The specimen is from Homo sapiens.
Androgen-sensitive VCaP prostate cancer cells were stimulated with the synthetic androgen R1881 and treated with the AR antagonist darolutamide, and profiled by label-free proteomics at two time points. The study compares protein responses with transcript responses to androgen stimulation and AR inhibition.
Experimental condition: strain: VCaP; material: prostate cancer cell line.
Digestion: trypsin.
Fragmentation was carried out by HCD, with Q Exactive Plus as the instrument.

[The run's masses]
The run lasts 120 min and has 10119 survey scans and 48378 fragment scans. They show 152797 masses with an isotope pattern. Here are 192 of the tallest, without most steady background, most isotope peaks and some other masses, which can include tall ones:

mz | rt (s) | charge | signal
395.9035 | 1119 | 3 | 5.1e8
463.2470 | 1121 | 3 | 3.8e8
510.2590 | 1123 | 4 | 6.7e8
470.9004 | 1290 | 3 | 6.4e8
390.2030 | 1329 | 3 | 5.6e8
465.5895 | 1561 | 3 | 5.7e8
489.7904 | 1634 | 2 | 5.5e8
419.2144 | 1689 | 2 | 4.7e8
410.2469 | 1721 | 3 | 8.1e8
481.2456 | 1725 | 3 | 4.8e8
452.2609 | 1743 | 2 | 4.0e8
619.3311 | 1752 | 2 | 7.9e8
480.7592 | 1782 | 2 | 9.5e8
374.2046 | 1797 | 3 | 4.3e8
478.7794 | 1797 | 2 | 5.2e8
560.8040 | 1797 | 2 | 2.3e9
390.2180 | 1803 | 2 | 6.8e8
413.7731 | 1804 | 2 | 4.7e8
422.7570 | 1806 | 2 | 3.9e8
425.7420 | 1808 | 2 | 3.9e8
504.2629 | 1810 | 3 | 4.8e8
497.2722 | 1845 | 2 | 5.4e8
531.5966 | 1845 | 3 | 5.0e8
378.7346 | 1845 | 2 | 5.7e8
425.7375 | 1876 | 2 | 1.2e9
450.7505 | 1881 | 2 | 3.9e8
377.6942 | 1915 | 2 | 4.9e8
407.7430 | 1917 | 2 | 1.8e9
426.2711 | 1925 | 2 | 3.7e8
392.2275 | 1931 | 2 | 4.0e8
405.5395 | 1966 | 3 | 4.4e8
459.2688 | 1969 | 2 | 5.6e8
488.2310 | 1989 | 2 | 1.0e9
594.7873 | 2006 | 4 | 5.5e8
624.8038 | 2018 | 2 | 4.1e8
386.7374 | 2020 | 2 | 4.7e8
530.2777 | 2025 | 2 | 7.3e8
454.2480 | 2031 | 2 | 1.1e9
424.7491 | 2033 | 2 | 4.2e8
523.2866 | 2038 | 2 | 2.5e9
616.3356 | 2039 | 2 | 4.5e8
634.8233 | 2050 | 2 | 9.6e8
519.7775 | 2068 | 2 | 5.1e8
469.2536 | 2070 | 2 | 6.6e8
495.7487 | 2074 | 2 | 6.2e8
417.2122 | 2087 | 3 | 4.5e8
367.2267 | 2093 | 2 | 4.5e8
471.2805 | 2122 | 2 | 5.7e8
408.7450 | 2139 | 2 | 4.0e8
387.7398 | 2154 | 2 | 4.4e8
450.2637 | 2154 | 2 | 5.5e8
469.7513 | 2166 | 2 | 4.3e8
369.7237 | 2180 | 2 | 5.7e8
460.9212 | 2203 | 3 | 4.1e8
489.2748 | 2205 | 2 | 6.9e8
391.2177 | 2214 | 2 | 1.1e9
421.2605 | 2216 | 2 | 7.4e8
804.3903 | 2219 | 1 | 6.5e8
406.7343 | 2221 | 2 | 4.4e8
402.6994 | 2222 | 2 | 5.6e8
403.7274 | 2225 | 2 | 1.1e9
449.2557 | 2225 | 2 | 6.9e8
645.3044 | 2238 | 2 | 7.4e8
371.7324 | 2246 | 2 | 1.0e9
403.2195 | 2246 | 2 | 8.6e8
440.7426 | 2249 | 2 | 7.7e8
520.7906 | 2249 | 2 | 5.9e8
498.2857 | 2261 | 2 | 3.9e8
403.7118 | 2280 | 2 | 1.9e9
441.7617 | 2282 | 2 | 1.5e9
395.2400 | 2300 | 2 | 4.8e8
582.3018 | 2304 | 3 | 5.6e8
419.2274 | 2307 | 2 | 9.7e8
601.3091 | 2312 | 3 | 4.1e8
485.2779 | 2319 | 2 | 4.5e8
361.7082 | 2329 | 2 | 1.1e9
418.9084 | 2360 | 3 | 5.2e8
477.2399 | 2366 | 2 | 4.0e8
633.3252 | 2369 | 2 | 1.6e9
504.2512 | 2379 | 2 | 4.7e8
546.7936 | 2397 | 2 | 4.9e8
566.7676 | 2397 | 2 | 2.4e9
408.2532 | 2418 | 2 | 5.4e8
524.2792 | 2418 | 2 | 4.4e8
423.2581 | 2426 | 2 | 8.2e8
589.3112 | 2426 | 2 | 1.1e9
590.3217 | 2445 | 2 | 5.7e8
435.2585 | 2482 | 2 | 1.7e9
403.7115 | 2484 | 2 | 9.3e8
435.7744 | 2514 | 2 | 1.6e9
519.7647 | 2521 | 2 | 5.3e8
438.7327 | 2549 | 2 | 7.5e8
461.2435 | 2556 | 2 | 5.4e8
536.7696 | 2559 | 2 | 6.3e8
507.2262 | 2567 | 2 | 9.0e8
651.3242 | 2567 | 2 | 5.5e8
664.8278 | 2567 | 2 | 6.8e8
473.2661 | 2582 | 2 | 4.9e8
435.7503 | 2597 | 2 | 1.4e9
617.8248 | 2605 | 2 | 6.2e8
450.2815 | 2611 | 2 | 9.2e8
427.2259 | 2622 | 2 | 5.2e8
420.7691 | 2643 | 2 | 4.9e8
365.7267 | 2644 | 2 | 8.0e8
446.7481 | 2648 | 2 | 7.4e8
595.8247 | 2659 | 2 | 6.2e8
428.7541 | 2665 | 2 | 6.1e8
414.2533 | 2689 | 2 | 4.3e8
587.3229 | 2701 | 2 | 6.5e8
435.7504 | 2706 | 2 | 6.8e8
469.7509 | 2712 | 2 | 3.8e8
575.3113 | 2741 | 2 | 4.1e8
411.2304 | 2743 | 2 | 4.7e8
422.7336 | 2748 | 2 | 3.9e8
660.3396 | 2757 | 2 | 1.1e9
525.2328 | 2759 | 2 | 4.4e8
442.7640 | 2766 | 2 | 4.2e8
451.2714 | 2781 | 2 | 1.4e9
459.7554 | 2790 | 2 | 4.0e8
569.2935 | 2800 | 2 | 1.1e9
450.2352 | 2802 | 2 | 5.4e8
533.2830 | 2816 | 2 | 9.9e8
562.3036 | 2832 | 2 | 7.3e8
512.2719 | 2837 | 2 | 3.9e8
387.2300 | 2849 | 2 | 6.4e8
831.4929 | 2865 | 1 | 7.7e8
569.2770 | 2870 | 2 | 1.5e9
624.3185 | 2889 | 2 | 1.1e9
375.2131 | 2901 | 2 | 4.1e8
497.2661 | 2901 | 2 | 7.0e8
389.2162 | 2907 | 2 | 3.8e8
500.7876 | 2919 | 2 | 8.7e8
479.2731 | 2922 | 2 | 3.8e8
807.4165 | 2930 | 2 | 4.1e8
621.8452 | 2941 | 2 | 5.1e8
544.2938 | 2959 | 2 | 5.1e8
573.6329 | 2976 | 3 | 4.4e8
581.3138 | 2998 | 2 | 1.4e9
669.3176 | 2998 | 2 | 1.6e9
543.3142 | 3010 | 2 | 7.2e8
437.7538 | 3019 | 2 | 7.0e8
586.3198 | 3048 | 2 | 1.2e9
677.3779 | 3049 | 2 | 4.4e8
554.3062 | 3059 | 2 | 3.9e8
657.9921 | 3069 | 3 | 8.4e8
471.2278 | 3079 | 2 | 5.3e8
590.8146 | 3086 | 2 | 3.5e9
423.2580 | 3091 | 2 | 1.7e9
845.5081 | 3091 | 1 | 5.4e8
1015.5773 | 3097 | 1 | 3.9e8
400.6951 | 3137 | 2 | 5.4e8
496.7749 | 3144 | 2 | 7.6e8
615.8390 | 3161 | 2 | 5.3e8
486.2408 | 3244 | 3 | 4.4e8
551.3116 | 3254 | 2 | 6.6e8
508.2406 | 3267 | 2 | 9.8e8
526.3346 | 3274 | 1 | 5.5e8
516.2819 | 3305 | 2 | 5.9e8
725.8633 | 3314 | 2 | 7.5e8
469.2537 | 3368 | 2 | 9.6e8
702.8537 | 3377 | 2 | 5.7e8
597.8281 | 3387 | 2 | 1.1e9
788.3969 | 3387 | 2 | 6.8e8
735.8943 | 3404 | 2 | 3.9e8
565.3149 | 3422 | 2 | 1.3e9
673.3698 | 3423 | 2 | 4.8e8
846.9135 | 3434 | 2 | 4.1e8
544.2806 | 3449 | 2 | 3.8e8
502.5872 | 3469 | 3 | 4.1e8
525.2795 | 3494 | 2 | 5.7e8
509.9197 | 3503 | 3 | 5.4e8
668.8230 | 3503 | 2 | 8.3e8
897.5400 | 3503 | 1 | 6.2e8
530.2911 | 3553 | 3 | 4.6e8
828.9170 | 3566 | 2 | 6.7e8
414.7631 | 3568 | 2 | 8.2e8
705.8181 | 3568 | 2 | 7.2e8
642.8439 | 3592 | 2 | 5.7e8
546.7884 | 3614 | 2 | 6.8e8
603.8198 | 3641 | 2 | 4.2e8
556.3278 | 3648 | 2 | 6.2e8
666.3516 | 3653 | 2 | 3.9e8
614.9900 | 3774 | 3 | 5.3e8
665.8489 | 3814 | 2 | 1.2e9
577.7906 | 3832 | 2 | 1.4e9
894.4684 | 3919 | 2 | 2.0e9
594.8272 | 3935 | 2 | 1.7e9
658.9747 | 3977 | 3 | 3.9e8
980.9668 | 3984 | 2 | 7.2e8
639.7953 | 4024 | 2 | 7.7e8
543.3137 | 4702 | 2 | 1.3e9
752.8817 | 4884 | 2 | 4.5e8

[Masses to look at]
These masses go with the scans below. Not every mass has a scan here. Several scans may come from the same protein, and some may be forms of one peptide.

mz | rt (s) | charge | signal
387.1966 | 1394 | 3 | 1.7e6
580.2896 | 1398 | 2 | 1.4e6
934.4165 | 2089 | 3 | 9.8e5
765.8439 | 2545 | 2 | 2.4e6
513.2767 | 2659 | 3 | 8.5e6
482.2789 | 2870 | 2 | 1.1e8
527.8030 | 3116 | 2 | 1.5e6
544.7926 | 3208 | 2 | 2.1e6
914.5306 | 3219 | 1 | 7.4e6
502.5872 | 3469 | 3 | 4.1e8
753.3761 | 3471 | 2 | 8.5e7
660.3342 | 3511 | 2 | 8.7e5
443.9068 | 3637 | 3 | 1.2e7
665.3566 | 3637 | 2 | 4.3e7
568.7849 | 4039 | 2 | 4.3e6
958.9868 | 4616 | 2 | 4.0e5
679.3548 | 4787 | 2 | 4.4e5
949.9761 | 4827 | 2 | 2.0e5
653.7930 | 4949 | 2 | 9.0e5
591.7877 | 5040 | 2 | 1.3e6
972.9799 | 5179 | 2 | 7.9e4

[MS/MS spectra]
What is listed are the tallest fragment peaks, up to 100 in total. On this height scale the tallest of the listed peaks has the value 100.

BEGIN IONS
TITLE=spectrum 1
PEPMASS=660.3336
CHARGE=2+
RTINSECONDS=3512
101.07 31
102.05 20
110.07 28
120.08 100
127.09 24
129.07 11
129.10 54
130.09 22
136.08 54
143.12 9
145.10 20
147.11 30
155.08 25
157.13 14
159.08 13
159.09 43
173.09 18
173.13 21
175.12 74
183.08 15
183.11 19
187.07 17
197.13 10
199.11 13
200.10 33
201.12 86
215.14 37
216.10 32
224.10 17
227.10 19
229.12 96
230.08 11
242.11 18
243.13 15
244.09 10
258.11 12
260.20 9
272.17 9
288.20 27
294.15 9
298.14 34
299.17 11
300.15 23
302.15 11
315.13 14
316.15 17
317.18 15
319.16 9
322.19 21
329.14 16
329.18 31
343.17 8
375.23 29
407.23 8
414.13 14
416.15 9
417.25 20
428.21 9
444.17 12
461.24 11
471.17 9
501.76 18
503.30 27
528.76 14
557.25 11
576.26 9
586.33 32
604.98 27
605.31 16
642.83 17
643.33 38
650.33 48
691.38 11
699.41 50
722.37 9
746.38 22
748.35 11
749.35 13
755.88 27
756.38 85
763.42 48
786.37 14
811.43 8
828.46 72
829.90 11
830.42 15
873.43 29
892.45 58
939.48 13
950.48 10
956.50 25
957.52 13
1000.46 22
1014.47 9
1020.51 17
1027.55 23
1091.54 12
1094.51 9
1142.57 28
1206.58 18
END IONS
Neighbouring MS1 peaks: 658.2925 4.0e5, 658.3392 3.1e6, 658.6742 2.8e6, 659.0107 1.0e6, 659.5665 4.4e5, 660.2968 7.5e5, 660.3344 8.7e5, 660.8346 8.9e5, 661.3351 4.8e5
Peak assignments: b2+ 229.12, a2+ 201.12, y1+ 175.12, y7-CH4SO+ 828.46, y7+ 892.45, y6-CH4SO+ 699.41, y6+ 763.42, y5+ 650.33, y5-CH4SO+ 586.33, immonium Q 101.07, int. QSL 329.18, y3+ 375.23, y10-CH4SO+ 1142.57, y4+ 503.30, y2+ 288.20, y9-CH4SO+ 1027.55, b3+ 300.15, immonium E 102.05, y8-H2O++ 501.76, y10+ 1206.58, y8+ 1020.51, int. AQE 329.14, int. DAQ 315.13, int. DAQE 444.17, y9+ 1091.54, b5+ 557.25, b4+ 428.21
Peptide candidates:
* IDAQEIM[Oxidation]QSLR (confidence 0.99)
Protein: Mitochondrial adenyl nucleotide antiporter SLC25A25 (SLC25A25, Q6KCM7)

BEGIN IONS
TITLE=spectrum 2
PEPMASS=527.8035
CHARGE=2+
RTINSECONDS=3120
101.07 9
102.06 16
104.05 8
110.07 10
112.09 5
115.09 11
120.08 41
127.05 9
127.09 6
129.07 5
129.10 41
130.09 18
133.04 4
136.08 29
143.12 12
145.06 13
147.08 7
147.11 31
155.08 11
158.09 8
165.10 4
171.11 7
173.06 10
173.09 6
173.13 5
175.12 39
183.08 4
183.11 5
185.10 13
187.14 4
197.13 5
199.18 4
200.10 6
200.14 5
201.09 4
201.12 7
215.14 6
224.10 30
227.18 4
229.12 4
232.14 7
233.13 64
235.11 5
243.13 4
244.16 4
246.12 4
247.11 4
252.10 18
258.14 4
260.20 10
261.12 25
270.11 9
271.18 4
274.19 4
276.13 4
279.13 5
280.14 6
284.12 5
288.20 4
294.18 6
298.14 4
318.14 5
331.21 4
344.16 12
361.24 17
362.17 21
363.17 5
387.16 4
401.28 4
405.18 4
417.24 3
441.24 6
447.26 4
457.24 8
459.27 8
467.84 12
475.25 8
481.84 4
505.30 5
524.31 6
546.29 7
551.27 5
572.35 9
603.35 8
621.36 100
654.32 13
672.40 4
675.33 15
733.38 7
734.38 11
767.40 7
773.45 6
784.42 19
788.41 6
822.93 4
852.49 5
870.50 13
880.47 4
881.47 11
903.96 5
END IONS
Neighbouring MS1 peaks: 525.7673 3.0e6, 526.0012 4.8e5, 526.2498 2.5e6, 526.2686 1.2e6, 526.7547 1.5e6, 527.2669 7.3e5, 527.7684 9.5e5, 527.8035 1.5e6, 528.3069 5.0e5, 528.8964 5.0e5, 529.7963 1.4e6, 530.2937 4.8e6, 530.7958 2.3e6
Peak assignments: y1+ 175.12, immonium E 102.06, b1+ 185.10, b6+ 654.32, y8+ 870.50, y1-NH3+ 158.09, b7+ 767.40, y7+ 773.45, immonium R-NH3 112.09, y8-H2O+ 852.49, y3+ 401.28, y2-NH3+ 271.18, b8+ 880.47, y2+ 288.20, y6+ 672.40
Peptide candidates:
* [Formyl]-RPTAAELLR (confidence 0.35)
Protein: Serine/threonine-protein kinase OSR1 (OXSR1, O95747), if the peptide is right

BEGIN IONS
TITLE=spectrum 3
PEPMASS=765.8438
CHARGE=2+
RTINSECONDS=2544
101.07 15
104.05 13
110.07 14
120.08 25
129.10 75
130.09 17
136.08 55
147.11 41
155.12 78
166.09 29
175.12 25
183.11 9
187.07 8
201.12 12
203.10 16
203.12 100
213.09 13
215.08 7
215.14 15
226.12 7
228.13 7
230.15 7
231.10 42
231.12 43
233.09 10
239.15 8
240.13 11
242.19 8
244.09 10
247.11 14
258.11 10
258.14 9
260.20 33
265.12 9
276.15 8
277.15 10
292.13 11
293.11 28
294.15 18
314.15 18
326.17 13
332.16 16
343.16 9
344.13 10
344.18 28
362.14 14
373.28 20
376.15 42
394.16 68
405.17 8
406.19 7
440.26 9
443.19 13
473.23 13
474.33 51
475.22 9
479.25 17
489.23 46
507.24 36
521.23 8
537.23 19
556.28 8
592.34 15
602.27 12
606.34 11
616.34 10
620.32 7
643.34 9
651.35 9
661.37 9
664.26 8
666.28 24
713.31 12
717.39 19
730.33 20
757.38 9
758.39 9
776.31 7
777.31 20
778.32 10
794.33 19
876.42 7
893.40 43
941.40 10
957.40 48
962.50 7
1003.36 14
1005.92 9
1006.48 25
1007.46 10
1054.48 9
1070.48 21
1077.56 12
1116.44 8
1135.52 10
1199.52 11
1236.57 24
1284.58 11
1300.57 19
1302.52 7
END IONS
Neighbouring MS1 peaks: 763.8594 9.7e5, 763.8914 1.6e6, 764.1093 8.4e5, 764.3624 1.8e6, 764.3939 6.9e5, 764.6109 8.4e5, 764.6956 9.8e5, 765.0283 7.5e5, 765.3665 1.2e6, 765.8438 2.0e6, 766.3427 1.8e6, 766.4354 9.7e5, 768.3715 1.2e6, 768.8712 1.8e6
Peak assignments: a2+ 203.12, y1-H2O+ 129.10, immonium Y 136.08, y7+ 957.40, b2+ 231.12, y7-CH4SO+ 893.40, y1+ 147.11, int. TELY 507.24, int. TEL 344.18, y8-CH4SO+ 1006.48, y5+ 666.28, y10-CH4SO+ 1236.57, y8+ 1070.48, y6-CH4SO+ 730.33, y6-NH3+ 777.31, y6+ 794.33, y10+ 1300.57, y4+ 537.23, y2+ 294.15, b3-H2O+ 314.15, y1-NH3+ 130.09, b3+ 332.16, immonium Q 101.07, int. MTE 362.14, y4-CH4SO+ 473.23, b4-H2O+ 443.19, immonium M 104.05, int. TEL-H2O 326.17, y9+ 1199.52, y9-CH4SO+ 1135.52, int. MTEL 475.22, y3-H2O+ 405.17, b5-H2O+ 556.28, y2-CH4SO+ 230.15, y6-H2O+ 776.31
Peptide candidates:
* VMTELYQENEM[Oxidation]K (confidence 0.99)
Protein: Melanoma inhibitory activity protein 2 (MIA2, Q96PC5) (or a close relative)

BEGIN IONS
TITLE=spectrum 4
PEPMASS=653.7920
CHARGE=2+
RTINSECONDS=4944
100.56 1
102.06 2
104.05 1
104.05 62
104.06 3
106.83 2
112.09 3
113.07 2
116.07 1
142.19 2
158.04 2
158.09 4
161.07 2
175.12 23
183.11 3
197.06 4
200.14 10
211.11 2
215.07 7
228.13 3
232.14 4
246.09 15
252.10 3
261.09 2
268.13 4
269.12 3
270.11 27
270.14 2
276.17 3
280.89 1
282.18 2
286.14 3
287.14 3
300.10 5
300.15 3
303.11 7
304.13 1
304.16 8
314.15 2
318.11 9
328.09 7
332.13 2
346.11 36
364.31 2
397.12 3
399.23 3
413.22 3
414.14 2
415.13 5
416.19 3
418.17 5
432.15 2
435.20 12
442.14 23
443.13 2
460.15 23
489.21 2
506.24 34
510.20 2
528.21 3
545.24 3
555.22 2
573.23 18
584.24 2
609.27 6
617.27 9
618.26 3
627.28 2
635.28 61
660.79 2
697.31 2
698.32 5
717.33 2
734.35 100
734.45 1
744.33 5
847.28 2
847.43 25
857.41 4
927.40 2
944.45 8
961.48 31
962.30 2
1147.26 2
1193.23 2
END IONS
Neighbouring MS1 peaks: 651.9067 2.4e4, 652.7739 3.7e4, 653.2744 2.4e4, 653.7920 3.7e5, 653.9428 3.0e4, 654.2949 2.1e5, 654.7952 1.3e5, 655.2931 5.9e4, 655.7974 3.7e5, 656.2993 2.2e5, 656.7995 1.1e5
Peak assignments: y6+ 734.35, immonium M 104.05, y5+ 635.28, b3+ 346.11, y4+ 506.24, y8+ 961.48, y7+ 847.43, y1+ 175.12, b4+ 460.15, b4-H2O+ 442.14, b5+ 573.23, int. MN 246.09, y3+ 435.20, int. NI-CO 200.14, a3+ 318.11, y5-H2O+ 617.27, y8-NH3+ 944.45, y2+ 304.16, int. GMN 303.11, b3-H2O+ 328.09, b2+ 215.07, y3-NH3+ 418.17, y1-NH3+ 158.09, b2-H2O+ 197.06, y2-NH3+ 287.14, int. NI 228.13, immonium R-NH3 112.09, int. VEA 300.15, int. GMNI 416.19, a5+ 545.24, b5-H2O+ 555.22, a4+ 432.15, immonium E 102.06, y4-NH3+ 489.21, int. ME 261.09, b1+ 158.04, int. EAM 332.13
Peptide candidates:
* [Formyl]-EGMNIVEAMER (confidence 0.90)
Protein: Peptidyl-prolyl cis-trans isomerase A (PPIA, P62937)

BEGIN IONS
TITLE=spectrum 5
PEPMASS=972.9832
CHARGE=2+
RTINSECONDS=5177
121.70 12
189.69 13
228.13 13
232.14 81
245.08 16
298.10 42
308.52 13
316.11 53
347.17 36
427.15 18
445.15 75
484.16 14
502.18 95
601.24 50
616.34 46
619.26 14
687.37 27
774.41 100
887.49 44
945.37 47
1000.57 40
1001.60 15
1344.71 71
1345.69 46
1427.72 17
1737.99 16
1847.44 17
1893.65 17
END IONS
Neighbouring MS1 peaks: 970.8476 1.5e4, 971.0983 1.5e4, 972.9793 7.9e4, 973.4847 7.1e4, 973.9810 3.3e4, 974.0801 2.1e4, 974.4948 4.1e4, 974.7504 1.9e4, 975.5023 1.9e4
Peak assignments: y8+ 774.41, b5+ 502.18, y2+ 232.14, b4+ 445.15, y13+ 1344.71, b3+ 316.11, b6+ 601.24, b9+ 945.37, y6+ 616.34, y9+ 887.49, b3-H2O+ 298.10, y10+ 1000.57, y3+ 347.17, y7+ 687.37, b4-H2O+ 427.15, b2+ 245.08, b5-H2O+ 484.16
Peptide candidates:
* [Formyl]-DTAEGVSQELISAGLVDGR (confidence 0.85)
Protein: Serine/threonine-protein kinase OSR1 (OXSR1, O95747)

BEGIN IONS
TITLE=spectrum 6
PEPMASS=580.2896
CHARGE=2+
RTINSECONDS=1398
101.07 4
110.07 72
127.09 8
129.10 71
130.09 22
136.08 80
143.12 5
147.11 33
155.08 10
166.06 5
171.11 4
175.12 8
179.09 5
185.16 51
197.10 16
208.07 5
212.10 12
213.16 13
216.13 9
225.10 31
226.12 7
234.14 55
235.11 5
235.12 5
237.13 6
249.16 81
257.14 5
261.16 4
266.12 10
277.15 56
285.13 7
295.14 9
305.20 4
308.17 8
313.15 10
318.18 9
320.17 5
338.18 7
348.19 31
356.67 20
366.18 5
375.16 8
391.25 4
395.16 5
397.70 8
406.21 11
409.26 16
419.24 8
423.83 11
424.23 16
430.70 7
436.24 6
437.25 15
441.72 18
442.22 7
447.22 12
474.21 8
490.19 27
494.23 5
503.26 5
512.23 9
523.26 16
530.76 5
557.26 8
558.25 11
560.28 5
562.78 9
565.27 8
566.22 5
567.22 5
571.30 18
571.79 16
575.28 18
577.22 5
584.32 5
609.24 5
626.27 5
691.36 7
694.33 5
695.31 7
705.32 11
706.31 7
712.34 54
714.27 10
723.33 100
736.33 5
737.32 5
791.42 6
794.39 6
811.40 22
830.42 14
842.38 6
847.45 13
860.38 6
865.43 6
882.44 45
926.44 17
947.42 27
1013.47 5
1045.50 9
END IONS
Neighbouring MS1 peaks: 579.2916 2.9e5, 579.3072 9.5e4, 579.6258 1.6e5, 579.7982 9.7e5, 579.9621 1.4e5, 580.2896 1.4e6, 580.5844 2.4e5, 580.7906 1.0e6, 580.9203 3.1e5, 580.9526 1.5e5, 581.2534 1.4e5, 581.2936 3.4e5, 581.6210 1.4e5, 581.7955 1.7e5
Peak assignments: y6+ 723.33, immonium Y 136.08, immonium H 110.07, y1-H2O+ 129.10, y2+ 234.14, a2+ 185.16, y1+ 147.11, int. SH 225.10, y8+ 947.42, int. PNYD 490.19, b7+ 811.40, y1-NH3+ 130.09, b8+ 926.44, a4+ 409.26, int. SH-CO 197.10, b4+ 437.25, b2+ 213.16, int. PN 212.10, b7++ 406.21, y6-H2O+ 705.32, y4+ 512.23, y2-H2O+ 216.13, int. PNY 375.16, b4-H2O+ 419.24, y8++ 474.21, y7++ 430.70, int. ISH 338.18, y7-H2O+ 842.38, y7+ 860.38, int. PNYDS 577.22, y5+ 626.27, b9+ 1013.47, y9++ 530.76, int. ISH-H2O 320.17, int. HP 235.12
Peptide candidates:
* VISHPNYDSK (confidence 0.99)
Protein: Transmembrane protease serine 2 (TMPRSS2, O15393)

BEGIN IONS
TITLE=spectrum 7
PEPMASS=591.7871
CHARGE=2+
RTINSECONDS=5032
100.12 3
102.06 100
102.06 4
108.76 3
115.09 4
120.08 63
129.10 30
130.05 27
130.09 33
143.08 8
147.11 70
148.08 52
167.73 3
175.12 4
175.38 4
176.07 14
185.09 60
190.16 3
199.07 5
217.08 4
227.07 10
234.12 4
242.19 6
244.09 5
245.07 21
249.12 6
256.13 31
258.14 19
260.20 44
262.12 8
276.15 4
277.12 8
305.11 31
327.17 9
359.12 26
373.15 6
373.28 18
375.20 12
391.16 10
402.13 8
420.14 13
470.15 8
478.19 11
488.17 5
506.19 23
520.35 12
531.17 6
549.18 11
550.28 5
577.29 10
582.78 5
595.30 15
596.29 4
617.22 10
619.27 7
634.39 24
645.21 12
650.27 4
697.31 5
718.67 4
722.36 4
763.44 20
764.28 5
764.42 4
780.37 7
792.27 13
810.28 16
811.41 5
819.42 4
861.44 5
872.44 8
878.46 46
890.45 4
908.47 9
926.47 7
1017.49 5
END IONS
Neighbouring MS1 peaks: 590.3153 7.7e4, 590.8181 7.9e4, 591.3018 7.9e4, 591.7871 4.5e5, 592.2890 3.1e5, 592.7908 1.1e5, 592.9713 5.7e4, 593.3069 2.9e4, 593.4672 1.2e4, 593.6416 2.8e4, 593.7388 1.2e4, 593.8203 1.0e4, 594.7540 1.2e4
Peak assignments: immonium E 102.06, y1+ 147.11, immonium F 120.08, a1+ 148.08, y7+ 878.46, y2+ 260.20, y1-NH3+ 130.09, b2+ 305.11, y1-H2O+ 129.10, int. DEN 359.12, y5+ 634.39, int. DENF 506.19, int. ED 245.07, y6+ 763.44, y3+ 373.28, b6+ 810.28, b1+ 176.07, b3+ 420.14, b6-H2O+ 792.27, b5-H2O+ 645.21, y4+ 520.35, int. NFI 375.20, b4+ 549.18, int. ED-H2O 227.07, int. ENF 391.16, int. NF 262.12, a2+ 277.12, b3-H2O+ 402.13, y2-H2O+ 242.19, b4-H2O+ 531.17, int. ENF-H2O 373.15, y7-NH3+ 861.44, parent-H2O++ 582.78, int. EN 244.09, int. ED-CO 217.08, int. NF-CO 234.12
Peptide candidates:
* [Formyl]-FEDENFILK (confidence 0.80)
Protein: Peptidyl-prolyl cis-trans isomerase A (PPIA, P62937), if the peptide is right

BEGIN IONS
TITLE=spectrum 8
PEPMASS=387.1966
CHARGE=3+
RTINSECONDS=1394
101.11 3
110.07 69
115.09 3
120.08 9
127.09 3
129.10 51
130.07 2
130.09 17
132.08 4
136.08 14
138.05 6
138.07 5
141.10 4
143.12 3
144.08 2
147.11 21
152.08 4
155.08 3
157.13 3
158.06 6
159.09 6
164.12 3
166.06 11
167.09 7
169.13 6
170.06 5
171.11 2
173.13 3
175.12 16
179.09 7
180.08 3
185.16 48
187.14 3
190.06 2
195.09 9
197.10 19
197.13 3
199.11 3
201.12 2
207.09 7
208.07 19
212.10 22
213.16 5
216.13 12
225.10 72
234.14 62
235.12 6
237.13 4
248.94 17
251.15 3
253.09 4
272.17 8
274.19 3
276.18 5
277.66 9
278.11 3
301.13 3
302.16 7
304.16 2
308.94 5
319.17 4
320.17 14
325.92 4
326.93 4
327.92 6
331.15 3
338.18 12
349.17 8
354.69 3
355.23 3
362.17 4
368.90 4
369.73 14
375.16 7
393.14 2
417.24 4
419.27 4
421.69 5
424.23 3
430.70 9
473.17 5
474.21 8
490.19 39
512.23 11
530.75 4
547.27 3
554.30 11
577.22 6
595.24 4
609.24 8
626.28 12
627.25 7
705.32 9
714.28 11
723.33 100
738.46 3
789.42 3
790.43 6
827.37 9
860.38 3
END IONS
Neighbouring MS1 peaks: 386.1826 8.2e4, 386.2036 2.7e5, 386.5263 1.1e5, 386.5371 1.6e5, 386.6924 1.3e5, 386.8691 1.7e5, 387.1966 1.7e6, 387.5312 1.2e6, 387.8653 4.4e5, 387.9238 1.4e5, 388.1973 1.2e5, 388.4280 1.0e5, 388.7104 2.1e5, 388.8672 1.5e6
The same neutral mass as scan 6, in a different charge state and at about the same time. Recurring here: that scan's y2+, y4+, y5+, y6+, y7+, y7++, y8++ and y9++.
Peak assignments: y6+ 723.33, int. SH 225.10, immonium H 110.07, y2+ 234.14, y1-H2O+ 129.10, a2+ 185.16, int. PNYD 490.19, int. PN 212.10, y1+ 147.11, int. SH-CO 197.10, y1-NH3+ 130.09, int. ISH-H2O 320.17, immonium Y 136.08, y2-H2O+ 216.13, int. ISH 338.18, y5+ 626.28, y4+ 512.23, y7++ 430.70, y6-H2O+ 705.32, y8++ 474.21, y3+ 349.17, int. PNY 375.16, int. SH-H2O 207.09, int. PNYDS 577.22, int. HP 235.12, y7-H2O++ 421.69, b2+ 213.16, y6++ 362.17, y9++ 530.75, int. NY 278.11, y7+ 860.38, int. IS-CO 173.13, immonium K 101.11, int. IS 201.12, int. NYD 393.14
Peptide candidates:
* VISHPNYDSK (confidence 0.99)
Protein: Transmembrane protease serine 2 (TMPRSS2, O15393)

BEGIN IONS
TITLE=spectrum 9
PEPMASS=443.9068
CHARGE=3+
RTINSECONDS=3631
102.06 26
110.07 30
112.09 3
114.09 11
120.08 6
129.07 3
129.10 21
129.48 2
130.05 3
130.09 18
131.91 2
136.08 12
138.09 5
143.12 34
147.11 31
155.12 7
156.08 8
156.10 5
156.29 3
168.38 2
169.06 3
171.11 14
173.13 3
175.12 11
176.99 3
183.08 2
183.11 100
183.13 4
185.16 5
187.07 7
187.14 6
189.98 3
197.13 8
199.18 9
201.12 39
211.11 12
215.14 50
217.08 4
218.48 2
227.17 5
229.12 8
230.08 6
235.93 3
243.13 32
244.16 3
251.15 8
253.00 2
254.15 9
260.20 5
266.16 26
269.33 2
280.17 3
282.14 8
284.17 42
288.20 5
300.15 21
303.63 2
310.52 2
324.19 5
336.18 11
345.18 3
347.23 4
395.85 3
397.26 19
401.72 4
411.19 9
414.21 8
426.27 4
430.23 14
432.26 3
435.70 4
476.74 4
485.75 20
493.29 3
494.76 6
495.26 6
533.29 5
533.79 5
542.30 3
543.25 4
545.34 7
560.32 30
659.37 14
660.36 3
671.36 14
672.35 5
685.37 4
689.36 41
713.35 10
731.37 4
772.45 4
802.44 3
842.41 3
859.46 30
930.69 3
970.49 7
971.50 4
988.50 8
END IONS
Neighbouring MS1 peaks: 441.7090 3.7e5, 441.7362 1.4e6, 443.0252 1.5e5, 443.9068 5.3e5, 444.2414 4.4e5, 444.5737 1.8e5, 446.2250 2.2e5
Peak assignments: int. LE-CO 215.14, y2+ 284.17, y5+ 689.36, a2+ 201.12, int. GL-CO 143.12, int. LE 243.13, y1+ 147.11, y4+ 560.32, y7+ 859.46, immonium H 110.07, y2-H2O+ 266.16, a1+ 102.06, int. LEG 300.15, y1-H2O+ 129.10, y8-H2O++ 485.75, y3+ 397.26, y1-NH3+ 130.09, int. GL 171.11, y5-H2O+ 671.36, y7++ 430.23, immonium Y 136.08, b2-H2O+ 211.11, y5-H2O++ 336.18, int. LH 251.15, y8+ 988.50, b2+ 229.12, int. YLH 414.21, int. LEG-H2O 282.14, y8-H2O+ 970.49, int. EG 187.07, y8++ iso1 495.26, y8++ 494.76, b3-H2O+ 324.19, int. EYLH 543.25, y6++ 401.72, y9-H2O++ 542.30, y5++ 345.18, y6+ 802.44, int. EG-H2O 169.06
Peptide candidates:
* EVLEGLEYLHK (confidence 0.99)
Protein: Serine/threonine-protein kinase OSR1 (OXSR1, O95747)

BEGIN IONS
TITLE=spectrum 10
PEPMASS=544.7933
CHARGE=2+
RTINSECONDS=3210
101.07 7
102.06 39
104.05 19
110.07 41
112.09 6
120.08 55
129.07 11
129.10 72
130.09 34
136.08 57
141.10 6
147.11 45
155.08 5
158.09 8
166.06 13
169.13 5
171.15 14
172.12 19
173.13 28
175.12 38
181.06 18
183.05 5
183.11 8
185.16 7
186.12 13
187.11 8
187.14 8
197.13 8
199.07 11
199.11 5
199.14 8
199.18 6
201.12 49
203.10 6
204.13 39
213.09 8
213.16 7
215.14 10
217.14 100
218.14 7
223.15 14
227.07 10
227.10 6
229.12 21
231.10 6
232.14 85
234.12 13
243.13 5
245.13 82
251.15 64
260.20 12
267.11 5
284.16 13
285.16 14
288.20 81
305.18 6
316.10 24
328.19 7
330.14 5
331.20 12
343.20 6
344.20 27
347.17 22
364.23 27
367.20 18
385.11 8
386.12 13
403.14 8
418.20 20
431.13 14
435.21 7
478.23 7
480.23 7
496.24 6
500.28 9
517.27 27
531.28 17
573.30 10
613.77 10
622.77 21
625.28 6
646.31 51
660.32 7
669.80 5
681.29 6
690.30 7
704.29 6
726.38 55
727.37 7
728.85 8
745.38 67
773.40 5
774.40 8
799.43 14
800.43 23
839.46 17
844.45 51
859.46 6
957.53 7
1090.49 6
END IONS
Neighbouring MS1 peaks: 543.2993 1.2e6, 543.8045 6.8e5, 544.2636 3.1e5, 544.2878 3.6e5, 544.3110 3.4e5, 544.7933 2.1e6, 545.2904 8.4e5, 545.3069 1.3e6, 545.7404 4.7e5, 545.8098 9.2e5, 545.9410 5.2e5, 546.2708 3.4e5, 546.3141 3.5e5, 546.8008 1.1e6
Peak assignments: a2+ 217.14, y2+ 232.14, b2+ 245.13, y7+ 745.38, y6+ 646.31, y8+ 844.45, immonium E 102.06, y1+ 175.12, b3+ 344.20, y5+ 517.27, y3+ 347.17, y4+ 418.20, immonium M 104.05, y1-NH3+ 158.09, int. VVE 328.19, y9+ 957.53, y7-H2O+ 727.37, immonium R-NH3 112.09, y3-NH3+ 330.14
Peptide candidates:
* MLVVEVAN[Deamidated]GR (confidence 0.99)
Protein: tRNA-splicing endonuclease subunit Sen34 (TSEN34, Q9BSV6)

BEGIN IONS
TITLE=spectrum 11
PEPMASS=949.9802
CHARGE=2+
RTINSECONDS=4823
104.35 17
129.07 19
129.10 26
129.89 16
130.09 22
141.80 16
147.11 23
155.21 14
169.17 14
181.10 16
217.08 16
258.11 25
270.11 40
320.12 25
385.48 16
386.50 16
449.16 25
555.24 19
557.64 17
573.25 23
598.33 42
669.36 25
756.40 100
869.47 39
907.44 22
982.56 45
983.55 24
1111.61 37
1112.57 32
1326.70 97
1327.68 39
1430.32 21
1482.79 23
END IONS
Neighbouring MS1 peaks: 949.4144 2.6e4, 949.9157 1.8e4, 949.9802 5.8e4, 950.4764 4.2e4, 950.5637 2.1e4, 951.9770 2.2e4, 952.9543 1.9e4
Peak assignments: y8+ 756.40, y13+ 1326.70, y10+ 982.56, y6+ 598.33, b3-H2O+ 270.11, y9+ 869.47, y11+ 1111.61, int. QE 258.11, y7+ 669.36, b6+ 573.25, y15+ 1482.79, b6-H2O+ 555.24, int. AG 129.07, b2+ 217.08
Peptide candidates:
* DTAEGVSQELISAGLVD[Dehydrated]GR (confidence 0.80)
Protein: Serine/threonine-protein kinase OSR1 (OXSR1, O95747), if the peptide is right

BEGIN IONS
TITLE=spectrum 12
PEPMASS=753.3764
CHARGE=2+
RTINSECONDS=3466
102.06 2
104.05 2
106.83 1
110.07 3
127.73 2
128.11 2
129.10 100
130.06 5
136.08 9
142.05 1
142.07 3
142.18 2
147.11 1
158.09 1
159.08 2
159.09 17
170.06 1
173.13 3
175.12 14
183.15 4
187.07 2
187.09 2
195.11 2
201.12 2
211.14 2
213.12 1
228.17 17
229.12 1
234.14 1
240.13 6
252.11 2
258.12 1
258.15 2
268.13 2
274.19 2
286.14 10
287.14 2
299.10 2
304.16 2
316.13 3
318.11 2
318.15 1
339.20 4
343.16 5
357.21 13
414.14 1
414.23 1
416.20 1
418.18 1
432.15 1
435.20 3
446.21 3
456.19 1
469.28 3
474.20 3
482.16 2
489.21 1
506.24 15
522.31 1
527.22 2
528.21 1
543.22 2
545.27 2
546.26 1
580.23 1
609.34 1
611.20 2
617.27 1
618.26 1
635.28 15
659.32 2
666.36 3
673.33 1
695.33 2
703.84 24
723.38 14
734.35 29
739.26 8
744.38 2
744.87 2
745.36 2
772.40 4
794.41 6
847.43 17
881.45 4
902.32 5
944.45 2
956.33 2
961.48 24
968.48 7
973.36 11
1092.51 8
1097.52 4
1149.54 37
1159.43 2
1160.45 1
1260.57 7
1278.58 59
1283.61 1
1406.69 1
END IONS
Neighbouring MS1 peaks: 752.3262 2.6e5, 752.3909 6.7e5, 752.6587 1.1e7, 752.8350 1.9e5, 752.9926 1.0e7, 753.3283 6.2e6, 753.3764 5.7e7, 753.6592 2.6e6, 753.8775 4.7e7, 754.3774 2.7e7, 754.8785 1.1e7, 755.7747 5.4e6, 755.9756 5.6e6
Against scan 4, the neutral mass is about 199.17 Da heavier. Shared peaks include scan 4's y1+, y2+, y3+, y4+, y5+, y6+, y7+ and y8+. Shifted by that mass: scan 4's b1+ to 357.21 (b3+ here), b2+ to 414.23 (b4+ here), b3+ to 545.27 (b5+ here), b4+ to 659.32 (b6+ here), b5+ to 772.40 (b7+ here).
Peak assignments: y11+ 1278.58, y10+ 1149.54, y6+ 734.35, y12++ 703.84, y8+ 961.48, b2+ 228.17, y7+ 847.43, y4+ 506.24, y5+ 635.28, y1+ 175.12, b3+ 357.21, y9+ 1092.51, y11-H2O+ 1260.57, int. KE-H2O 240.13, b3-H2O+ 339.20, b7+ 772.40, y3+ 435.20, int. KEGM 446.21, b2-NH3+ 211.14, y2+ 304.16, y8-NH3+ 944.45, parent-NH3++ iso1 745.36, int. VE-CO 201.12, immonium E 102.06, parent-NH3++ 744.87, y12-NH3++ 695.33, b6+ 659.32, y2-NH3+ 287.14, immonium M 104.05, int. EG 187.07, b5+ 545.27, int. KE 258.15, int. EGM 318.11, int. EG-CO 159.08, b4+ 414.23, y1-NH3+ 158.09, y12+ 1406.69, int. VE 229.12, y5-NH3+ 618.26, y4-NH3+ 489.21, int. GMNI 416.20, y3-NH3+ 418.18, y5-H2O+ 617.27
Peptide candidates:
* VKEGMNIVEAMER (confidence 0.99)
Protein: Peptidyl-prolyl cis-trans isomerase A (PPIA, P62937)

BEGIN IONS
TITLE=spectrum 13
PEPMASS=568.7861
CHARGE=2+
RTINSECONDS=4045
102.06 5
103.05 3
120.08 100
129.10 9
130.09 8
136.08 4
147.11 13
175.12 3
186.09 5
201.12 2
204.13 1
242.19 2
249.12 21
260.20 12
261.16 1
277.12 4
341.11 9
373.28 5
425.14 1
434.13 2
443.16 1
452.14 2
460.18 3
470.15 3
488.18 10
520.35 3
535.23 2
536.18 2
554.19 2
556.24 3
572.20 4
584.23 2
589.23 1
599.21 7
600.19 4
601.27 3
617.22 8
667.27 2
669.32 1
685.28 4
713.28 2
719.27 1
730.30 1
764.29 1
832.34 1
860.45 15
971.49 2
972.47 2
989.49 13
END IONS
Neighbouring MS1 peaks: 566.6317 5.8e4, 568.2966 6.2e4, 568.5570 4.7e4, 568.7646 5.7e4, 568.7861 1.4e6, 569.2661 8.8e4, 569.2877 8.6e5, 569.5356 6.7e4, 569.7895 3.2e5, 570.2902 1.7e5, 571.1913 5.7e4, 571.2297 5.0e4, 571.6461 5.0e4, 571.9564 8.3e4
Peak assignments: immonium F 120.08, a2+ 249.12, y7+ 860.45, y8+ 989.49, y1+ 147.11, y2+ 260.20, int. D[Dehydrated]ENF 488.18, int. D[Dehydrated]EN 341.11, y1-H2O+ 129.10, b5+ 617.22, y1-NH3+ 130.09, b5-H2O+ 599.21, y3+ 373.28, immonium E 102.06, b2+ 277.12, b5-NH3+ 600.19, y4+ 520.35, int. ED[Dehydrated]EN 470.15, y8-H2O+ 971.49, y2-H2O+ 242.19, y8-NH3+ 972.47, b6+ 764.29, a5+ 589.23, int. FI 261.16
Peptide candidates:
* FED[Dehydrated]ENFILK (confidence 0.65)
* FEDE[Dehydrated]NFILK (confidence 0.25)
Same sequence; the site is what is uncertain.
Protein: Peptidyl-prolyl cis-trans isomerase A (PPIA, P62937)

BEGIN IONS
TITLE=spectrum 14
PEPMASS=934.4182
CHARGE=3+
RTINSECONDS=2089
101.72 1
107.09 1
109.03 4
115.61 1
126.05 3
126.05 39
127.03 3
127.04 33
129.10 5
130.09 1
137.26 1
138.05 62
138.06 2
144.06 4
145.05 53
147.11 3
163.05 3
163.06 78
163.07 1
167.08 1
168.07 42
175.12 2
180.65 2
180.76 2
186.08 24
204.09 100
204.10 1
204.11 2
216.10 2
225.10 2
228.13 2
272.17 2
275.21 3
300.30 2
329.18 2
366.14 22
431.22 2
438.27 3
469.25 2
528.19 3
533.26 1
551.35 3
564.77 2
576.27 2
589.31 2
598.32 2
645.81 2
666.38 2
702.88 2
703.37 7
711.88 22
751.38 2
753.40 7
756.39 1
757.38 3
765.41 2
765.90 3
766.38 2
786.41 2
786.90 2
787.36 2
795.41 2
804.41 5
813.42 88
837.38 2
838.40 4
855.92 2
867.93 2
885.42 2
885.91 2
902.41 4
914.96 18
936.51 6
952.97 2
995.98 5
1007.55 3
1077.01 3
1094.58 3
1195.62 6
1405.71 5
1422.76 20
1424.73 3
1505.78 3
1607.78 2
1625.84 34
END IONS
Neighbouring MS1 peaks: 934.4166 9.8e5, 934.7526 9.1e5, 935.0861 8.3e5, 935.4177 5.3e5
Peak assignments: HexNAc oxonium 204.09, Y1++ 813.42, HexNAc fragment oxonium 138.05, HexNAc-2H2O oxonium 168.07, Y1+ 1625.84, HexNAc-H2O oxonium 186.08, Y0++ 711.88, HexHexNAc oxonium 366.14, Y0+ 1422.76, Y2++ 914.96, y8+ 936.51, y11+ 1195.62, y1-H2O+ 129.10, Y3++ 995.98, HexNAc fragment oxonium 144.06, y10+ 1094.58, y4+ 551.35, Y4++ 1077.01, y1+ 147.11, y9+ 1007.55, Hex2HexNAc oxonium 528.19, b8+ 757.38, y2+ 275.21, y3+ 438.27, b2+ 228.13, y5+ 666.38, b3+ 329.18, y11-H2O++ 589.31, y11++ 598.32, int. NT 216.10, y1-NH3+ 130.09
Peptide candidates:
* LN[Glycan:HexNAc2Hex6]TSAGNVDIYKK (confidence 0.90)
Protein: Transmembrane protease serine 2 (TMPRSS2, O15393)

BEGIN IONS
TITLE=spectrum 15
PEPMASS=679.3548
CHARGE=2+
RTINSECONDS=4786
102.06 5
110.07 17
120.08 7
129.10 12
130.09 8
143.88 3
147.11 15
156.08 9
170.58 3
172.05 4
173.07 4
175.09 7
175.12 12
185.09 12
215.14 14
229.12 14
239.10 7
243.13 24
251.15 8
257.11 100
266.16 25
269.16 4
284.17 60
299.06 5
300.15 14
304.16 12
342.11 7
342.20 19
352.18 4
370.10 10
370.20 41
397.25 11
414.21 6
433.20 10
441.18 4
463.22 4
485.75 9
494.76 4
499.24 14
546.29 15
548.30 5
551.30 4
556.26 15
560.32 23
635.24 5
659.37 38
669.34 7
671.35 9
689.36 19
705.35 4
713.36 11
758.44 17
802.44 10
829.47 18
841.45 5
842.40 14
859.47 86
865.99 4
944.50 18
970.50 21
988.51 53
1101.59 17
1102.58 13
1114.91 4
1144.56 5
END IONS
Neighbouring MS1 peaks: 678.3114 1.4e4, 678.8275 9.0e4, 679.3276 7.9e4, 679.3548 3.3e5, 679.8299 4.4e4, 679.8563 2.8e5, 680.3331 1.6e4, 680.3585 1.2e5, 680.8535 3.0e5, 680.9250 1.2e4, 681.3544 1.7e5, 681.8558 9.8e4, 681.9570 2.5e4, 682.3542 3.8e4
Against scan 9, the neutral mass is about 28.00 Da heavier. Shared peaks include scan 9's y2+, y3+, y4+, y5+, y6+, y7+, y8+ and y8++. Moved by the same mass: scan 9's b2+ to 257.11.
Peak assignments: b2+ 257.11, y7+ 859.47, y2+ 284.17, y8+ 988.51, b3+ 370.20, y2-H2O+ 266.16, int. LE 243.13, y4+ 560.32, y8-H2O+ 970.50, a3+ 342.20, y5+ 689.36, y9+ 1101.59, immonium H 110.07, b5+ 556.26, y1+ 147.11, a2+ 229.12, int. LEG 300.15, b4+ 499.24, int. LE-CO 215.14, y1-H2O+ 129.10, y3+ 397.25, y6+ 802.44, y8-H2O++ 485.75, y5-H2O+ 671.35, y1-NH3+ 130.09, int. LH 251.15, b2-H2O+ 239.10, b6+ 669.34, int. YLH 414.21, y7-H2O+ 841.45, immonium E 102.06, y9++ 551.30, y8++ 494.76, b3-H2O+ 352.18, int. GLEY 463.22
Peptide candidates:
* [Formyl]-EVLEGLEYLHK (confidence 0.90)
Protein: Serine/threonine-protein kinase OSR1 (OXSR1, O95747)

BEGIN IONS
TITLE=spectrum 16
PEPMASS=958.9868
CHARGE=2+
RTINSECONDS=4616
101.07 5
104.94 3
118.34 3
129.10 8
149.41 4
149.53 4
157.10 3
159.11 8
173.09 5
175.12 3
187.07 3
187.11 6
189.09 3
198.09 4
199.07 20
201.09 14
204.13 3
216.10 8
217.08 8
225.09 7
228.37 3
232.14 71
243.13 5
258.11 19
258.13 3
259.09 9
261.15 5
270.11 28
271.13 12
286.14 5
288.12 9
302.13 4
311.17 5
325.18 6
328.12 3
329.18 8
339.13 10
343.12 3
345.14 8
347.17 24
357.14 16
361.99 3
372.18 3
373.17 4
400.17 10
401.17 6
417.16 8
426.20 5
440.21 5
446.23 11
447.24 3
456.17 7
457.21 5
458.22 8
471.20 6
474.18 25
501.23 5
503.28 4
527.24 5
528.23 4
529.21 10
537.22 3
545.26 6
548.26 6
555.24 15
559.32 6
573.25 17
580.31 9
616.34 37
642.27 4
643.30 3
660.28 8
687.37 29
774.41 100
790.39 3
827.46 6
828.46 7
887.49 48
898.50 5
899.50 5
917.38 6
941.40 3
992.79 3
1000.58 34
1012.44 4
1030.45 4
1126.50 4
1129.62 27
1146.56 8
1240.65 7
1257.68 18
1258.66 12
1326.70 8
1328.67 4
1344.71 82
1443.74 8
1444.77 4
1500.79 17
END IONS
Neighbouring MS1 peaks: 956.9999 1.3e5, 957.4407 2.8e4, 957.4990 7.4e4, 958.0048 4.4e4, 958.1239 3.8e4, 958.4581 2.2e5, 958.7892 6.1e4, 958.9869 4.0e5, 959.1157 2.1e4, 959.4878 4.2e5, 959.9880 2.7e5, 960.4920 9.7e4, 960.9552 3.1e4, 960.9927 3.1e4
Against scan 5, this peptide measures about 27.99 Da lighter. The peaks in common include that scan's y2+, y3+, y6+, y7+, y8+, y9+, y10+ and y13+. Moved by the same mass: that scan's b2+ to 217.08, b3+ to 288.12, b4+ to 417.16, b5+ to 474.18, b6+ to 573.25.
Peak assignments: y8+ 774.41, y13+ 1344.71, y2+ 232.14, y9+ 887.49, y6+ 616.34, y10+ 1000.58, y7+ 687.37, b3-H2O+ 270.11, y11+ 1129.62, b5+ 474.18, y3+ 347.17, b2-H2O+ 199.07, int. QE 258.11, y12+ 1257.68, y15+ 1500.79, b6+ 573.25, b6-H2O+ 555.24, int. AE 201.09, y4+ 446.23, b3+ 288.12, int. SQ 216.10, b4+ 417.16, int. SQEL 458.22, int. GV-CO 129.10, int. VS-CO 159.11, b2+ 217.08, int. ISAG 329.18, b7+ 660.28, y13-H2O+ 1326.70, int. SQE 345.14, y12-NH3+ 1240.65, b5-H2O+ 456.17, b9+ 917.38, a6+ 545.26, y5+ 559.32, int. VS 187.11, int. TA 173.09, immonium Q 101.07, int. EL 243.13, int. EGV 286.14, int. TAE 302.13, int. SQ-H2O 198.09, b10-H2O+ 1012.44, int. EGVS 373.17, b7-H2O+ 642.27, b10+ 1030.45, y1+ 175.12, a2+ 189.09, int. GVSQ 372.18, int. EG 187.07, int. GV 157.10
Peptide candidates:
* DTAEGVSQELISAGLVDGR (confidence 0.90)
Protein: Serine/threonine-protein kinase OSR1 (OXSR1, O95747)

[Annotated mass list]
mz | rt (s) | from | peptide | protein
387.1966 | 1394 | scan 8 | VISHPNYDSK | TMPRSS2
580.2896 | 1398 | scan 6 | VISHPNYDSK | TMPRSS2
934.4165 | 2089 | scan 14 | LN[Glycan:HexNAc2Hex6]TSAGNVDIYKK | TMPRSS2
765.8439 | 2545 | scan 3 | VMTELYQENEM[Oxidation]K | MIA2 (or a close relative)
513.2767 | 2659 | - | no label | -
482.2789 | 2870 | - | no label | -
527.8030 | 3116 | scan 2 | [Formyl]-RPTAAELLR (only a guess) | OXSR1, if the peptide is right
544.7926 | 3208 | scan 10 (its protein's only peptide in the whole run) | MLVVEVAN[Deamidated]GR | TSEN34 (rests on one peptide)
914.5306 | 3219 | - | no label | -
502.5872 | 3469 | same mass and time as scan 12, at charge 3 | VKEGMNIVEAMER | PPIA
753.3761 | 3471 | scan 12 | VKEGMNIVEAMER | PPIA
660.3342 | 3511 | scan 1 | IDAQEIM[Oxidation]QSLR | SLC25A25
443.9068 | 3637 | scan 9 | EVLEGLEYLHK | OXSR1
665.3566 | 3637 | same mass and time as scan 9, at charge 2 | EVLEGLEYLHK | OXSR1
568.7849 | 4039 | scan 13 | FED[Dehydrated]ENFILK (site uncertain) | PPIA
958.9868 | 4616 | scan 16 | DTAEGVSQELISAGLVDGR | OXSR1
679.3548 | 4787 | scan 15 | [Formyl]-EVLEGLEYLHK | OXSR1
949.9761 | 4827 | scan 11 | DTAEGVSQELISAGLVD[Dehydrated]GR (uncertain) | OXSR1, if the peptide is right
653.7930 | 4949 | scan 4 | [Formyl]-EGMNIVEAMER | PPIA
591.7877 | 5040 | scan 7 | [Formyl]-FEDENFILK (uncertain) | PPIA, if the peptide is right
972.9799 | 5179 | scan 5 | [Formyl]-DTAEGVSQELISAGLVDGR | OXSR1

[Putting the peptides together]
- Scans 4, 12 and 13: 3 peptides of Peptidyl-prolyl cis-trans isomerase A (PPIA, P62937). These scans cover residues 83-91 and 132-144 of its 165 residues. Scan 7 may belong here too.
- Scans 5, 9, 15 and 16: 2 peptides of Serine/threonine-protein kinase OSR1 (OXSR1, O95747). These scans cover residues 129-139 and 459-477 of its 527 residues. Scans 2 and 11 may belong here too.
- Scans 6, 8 and 14: 2 peptides of Transmembrane protease serine 2 (TMPRSS2, O15393). These scans cover residues 212-224 and 331-340 of its 492 residues.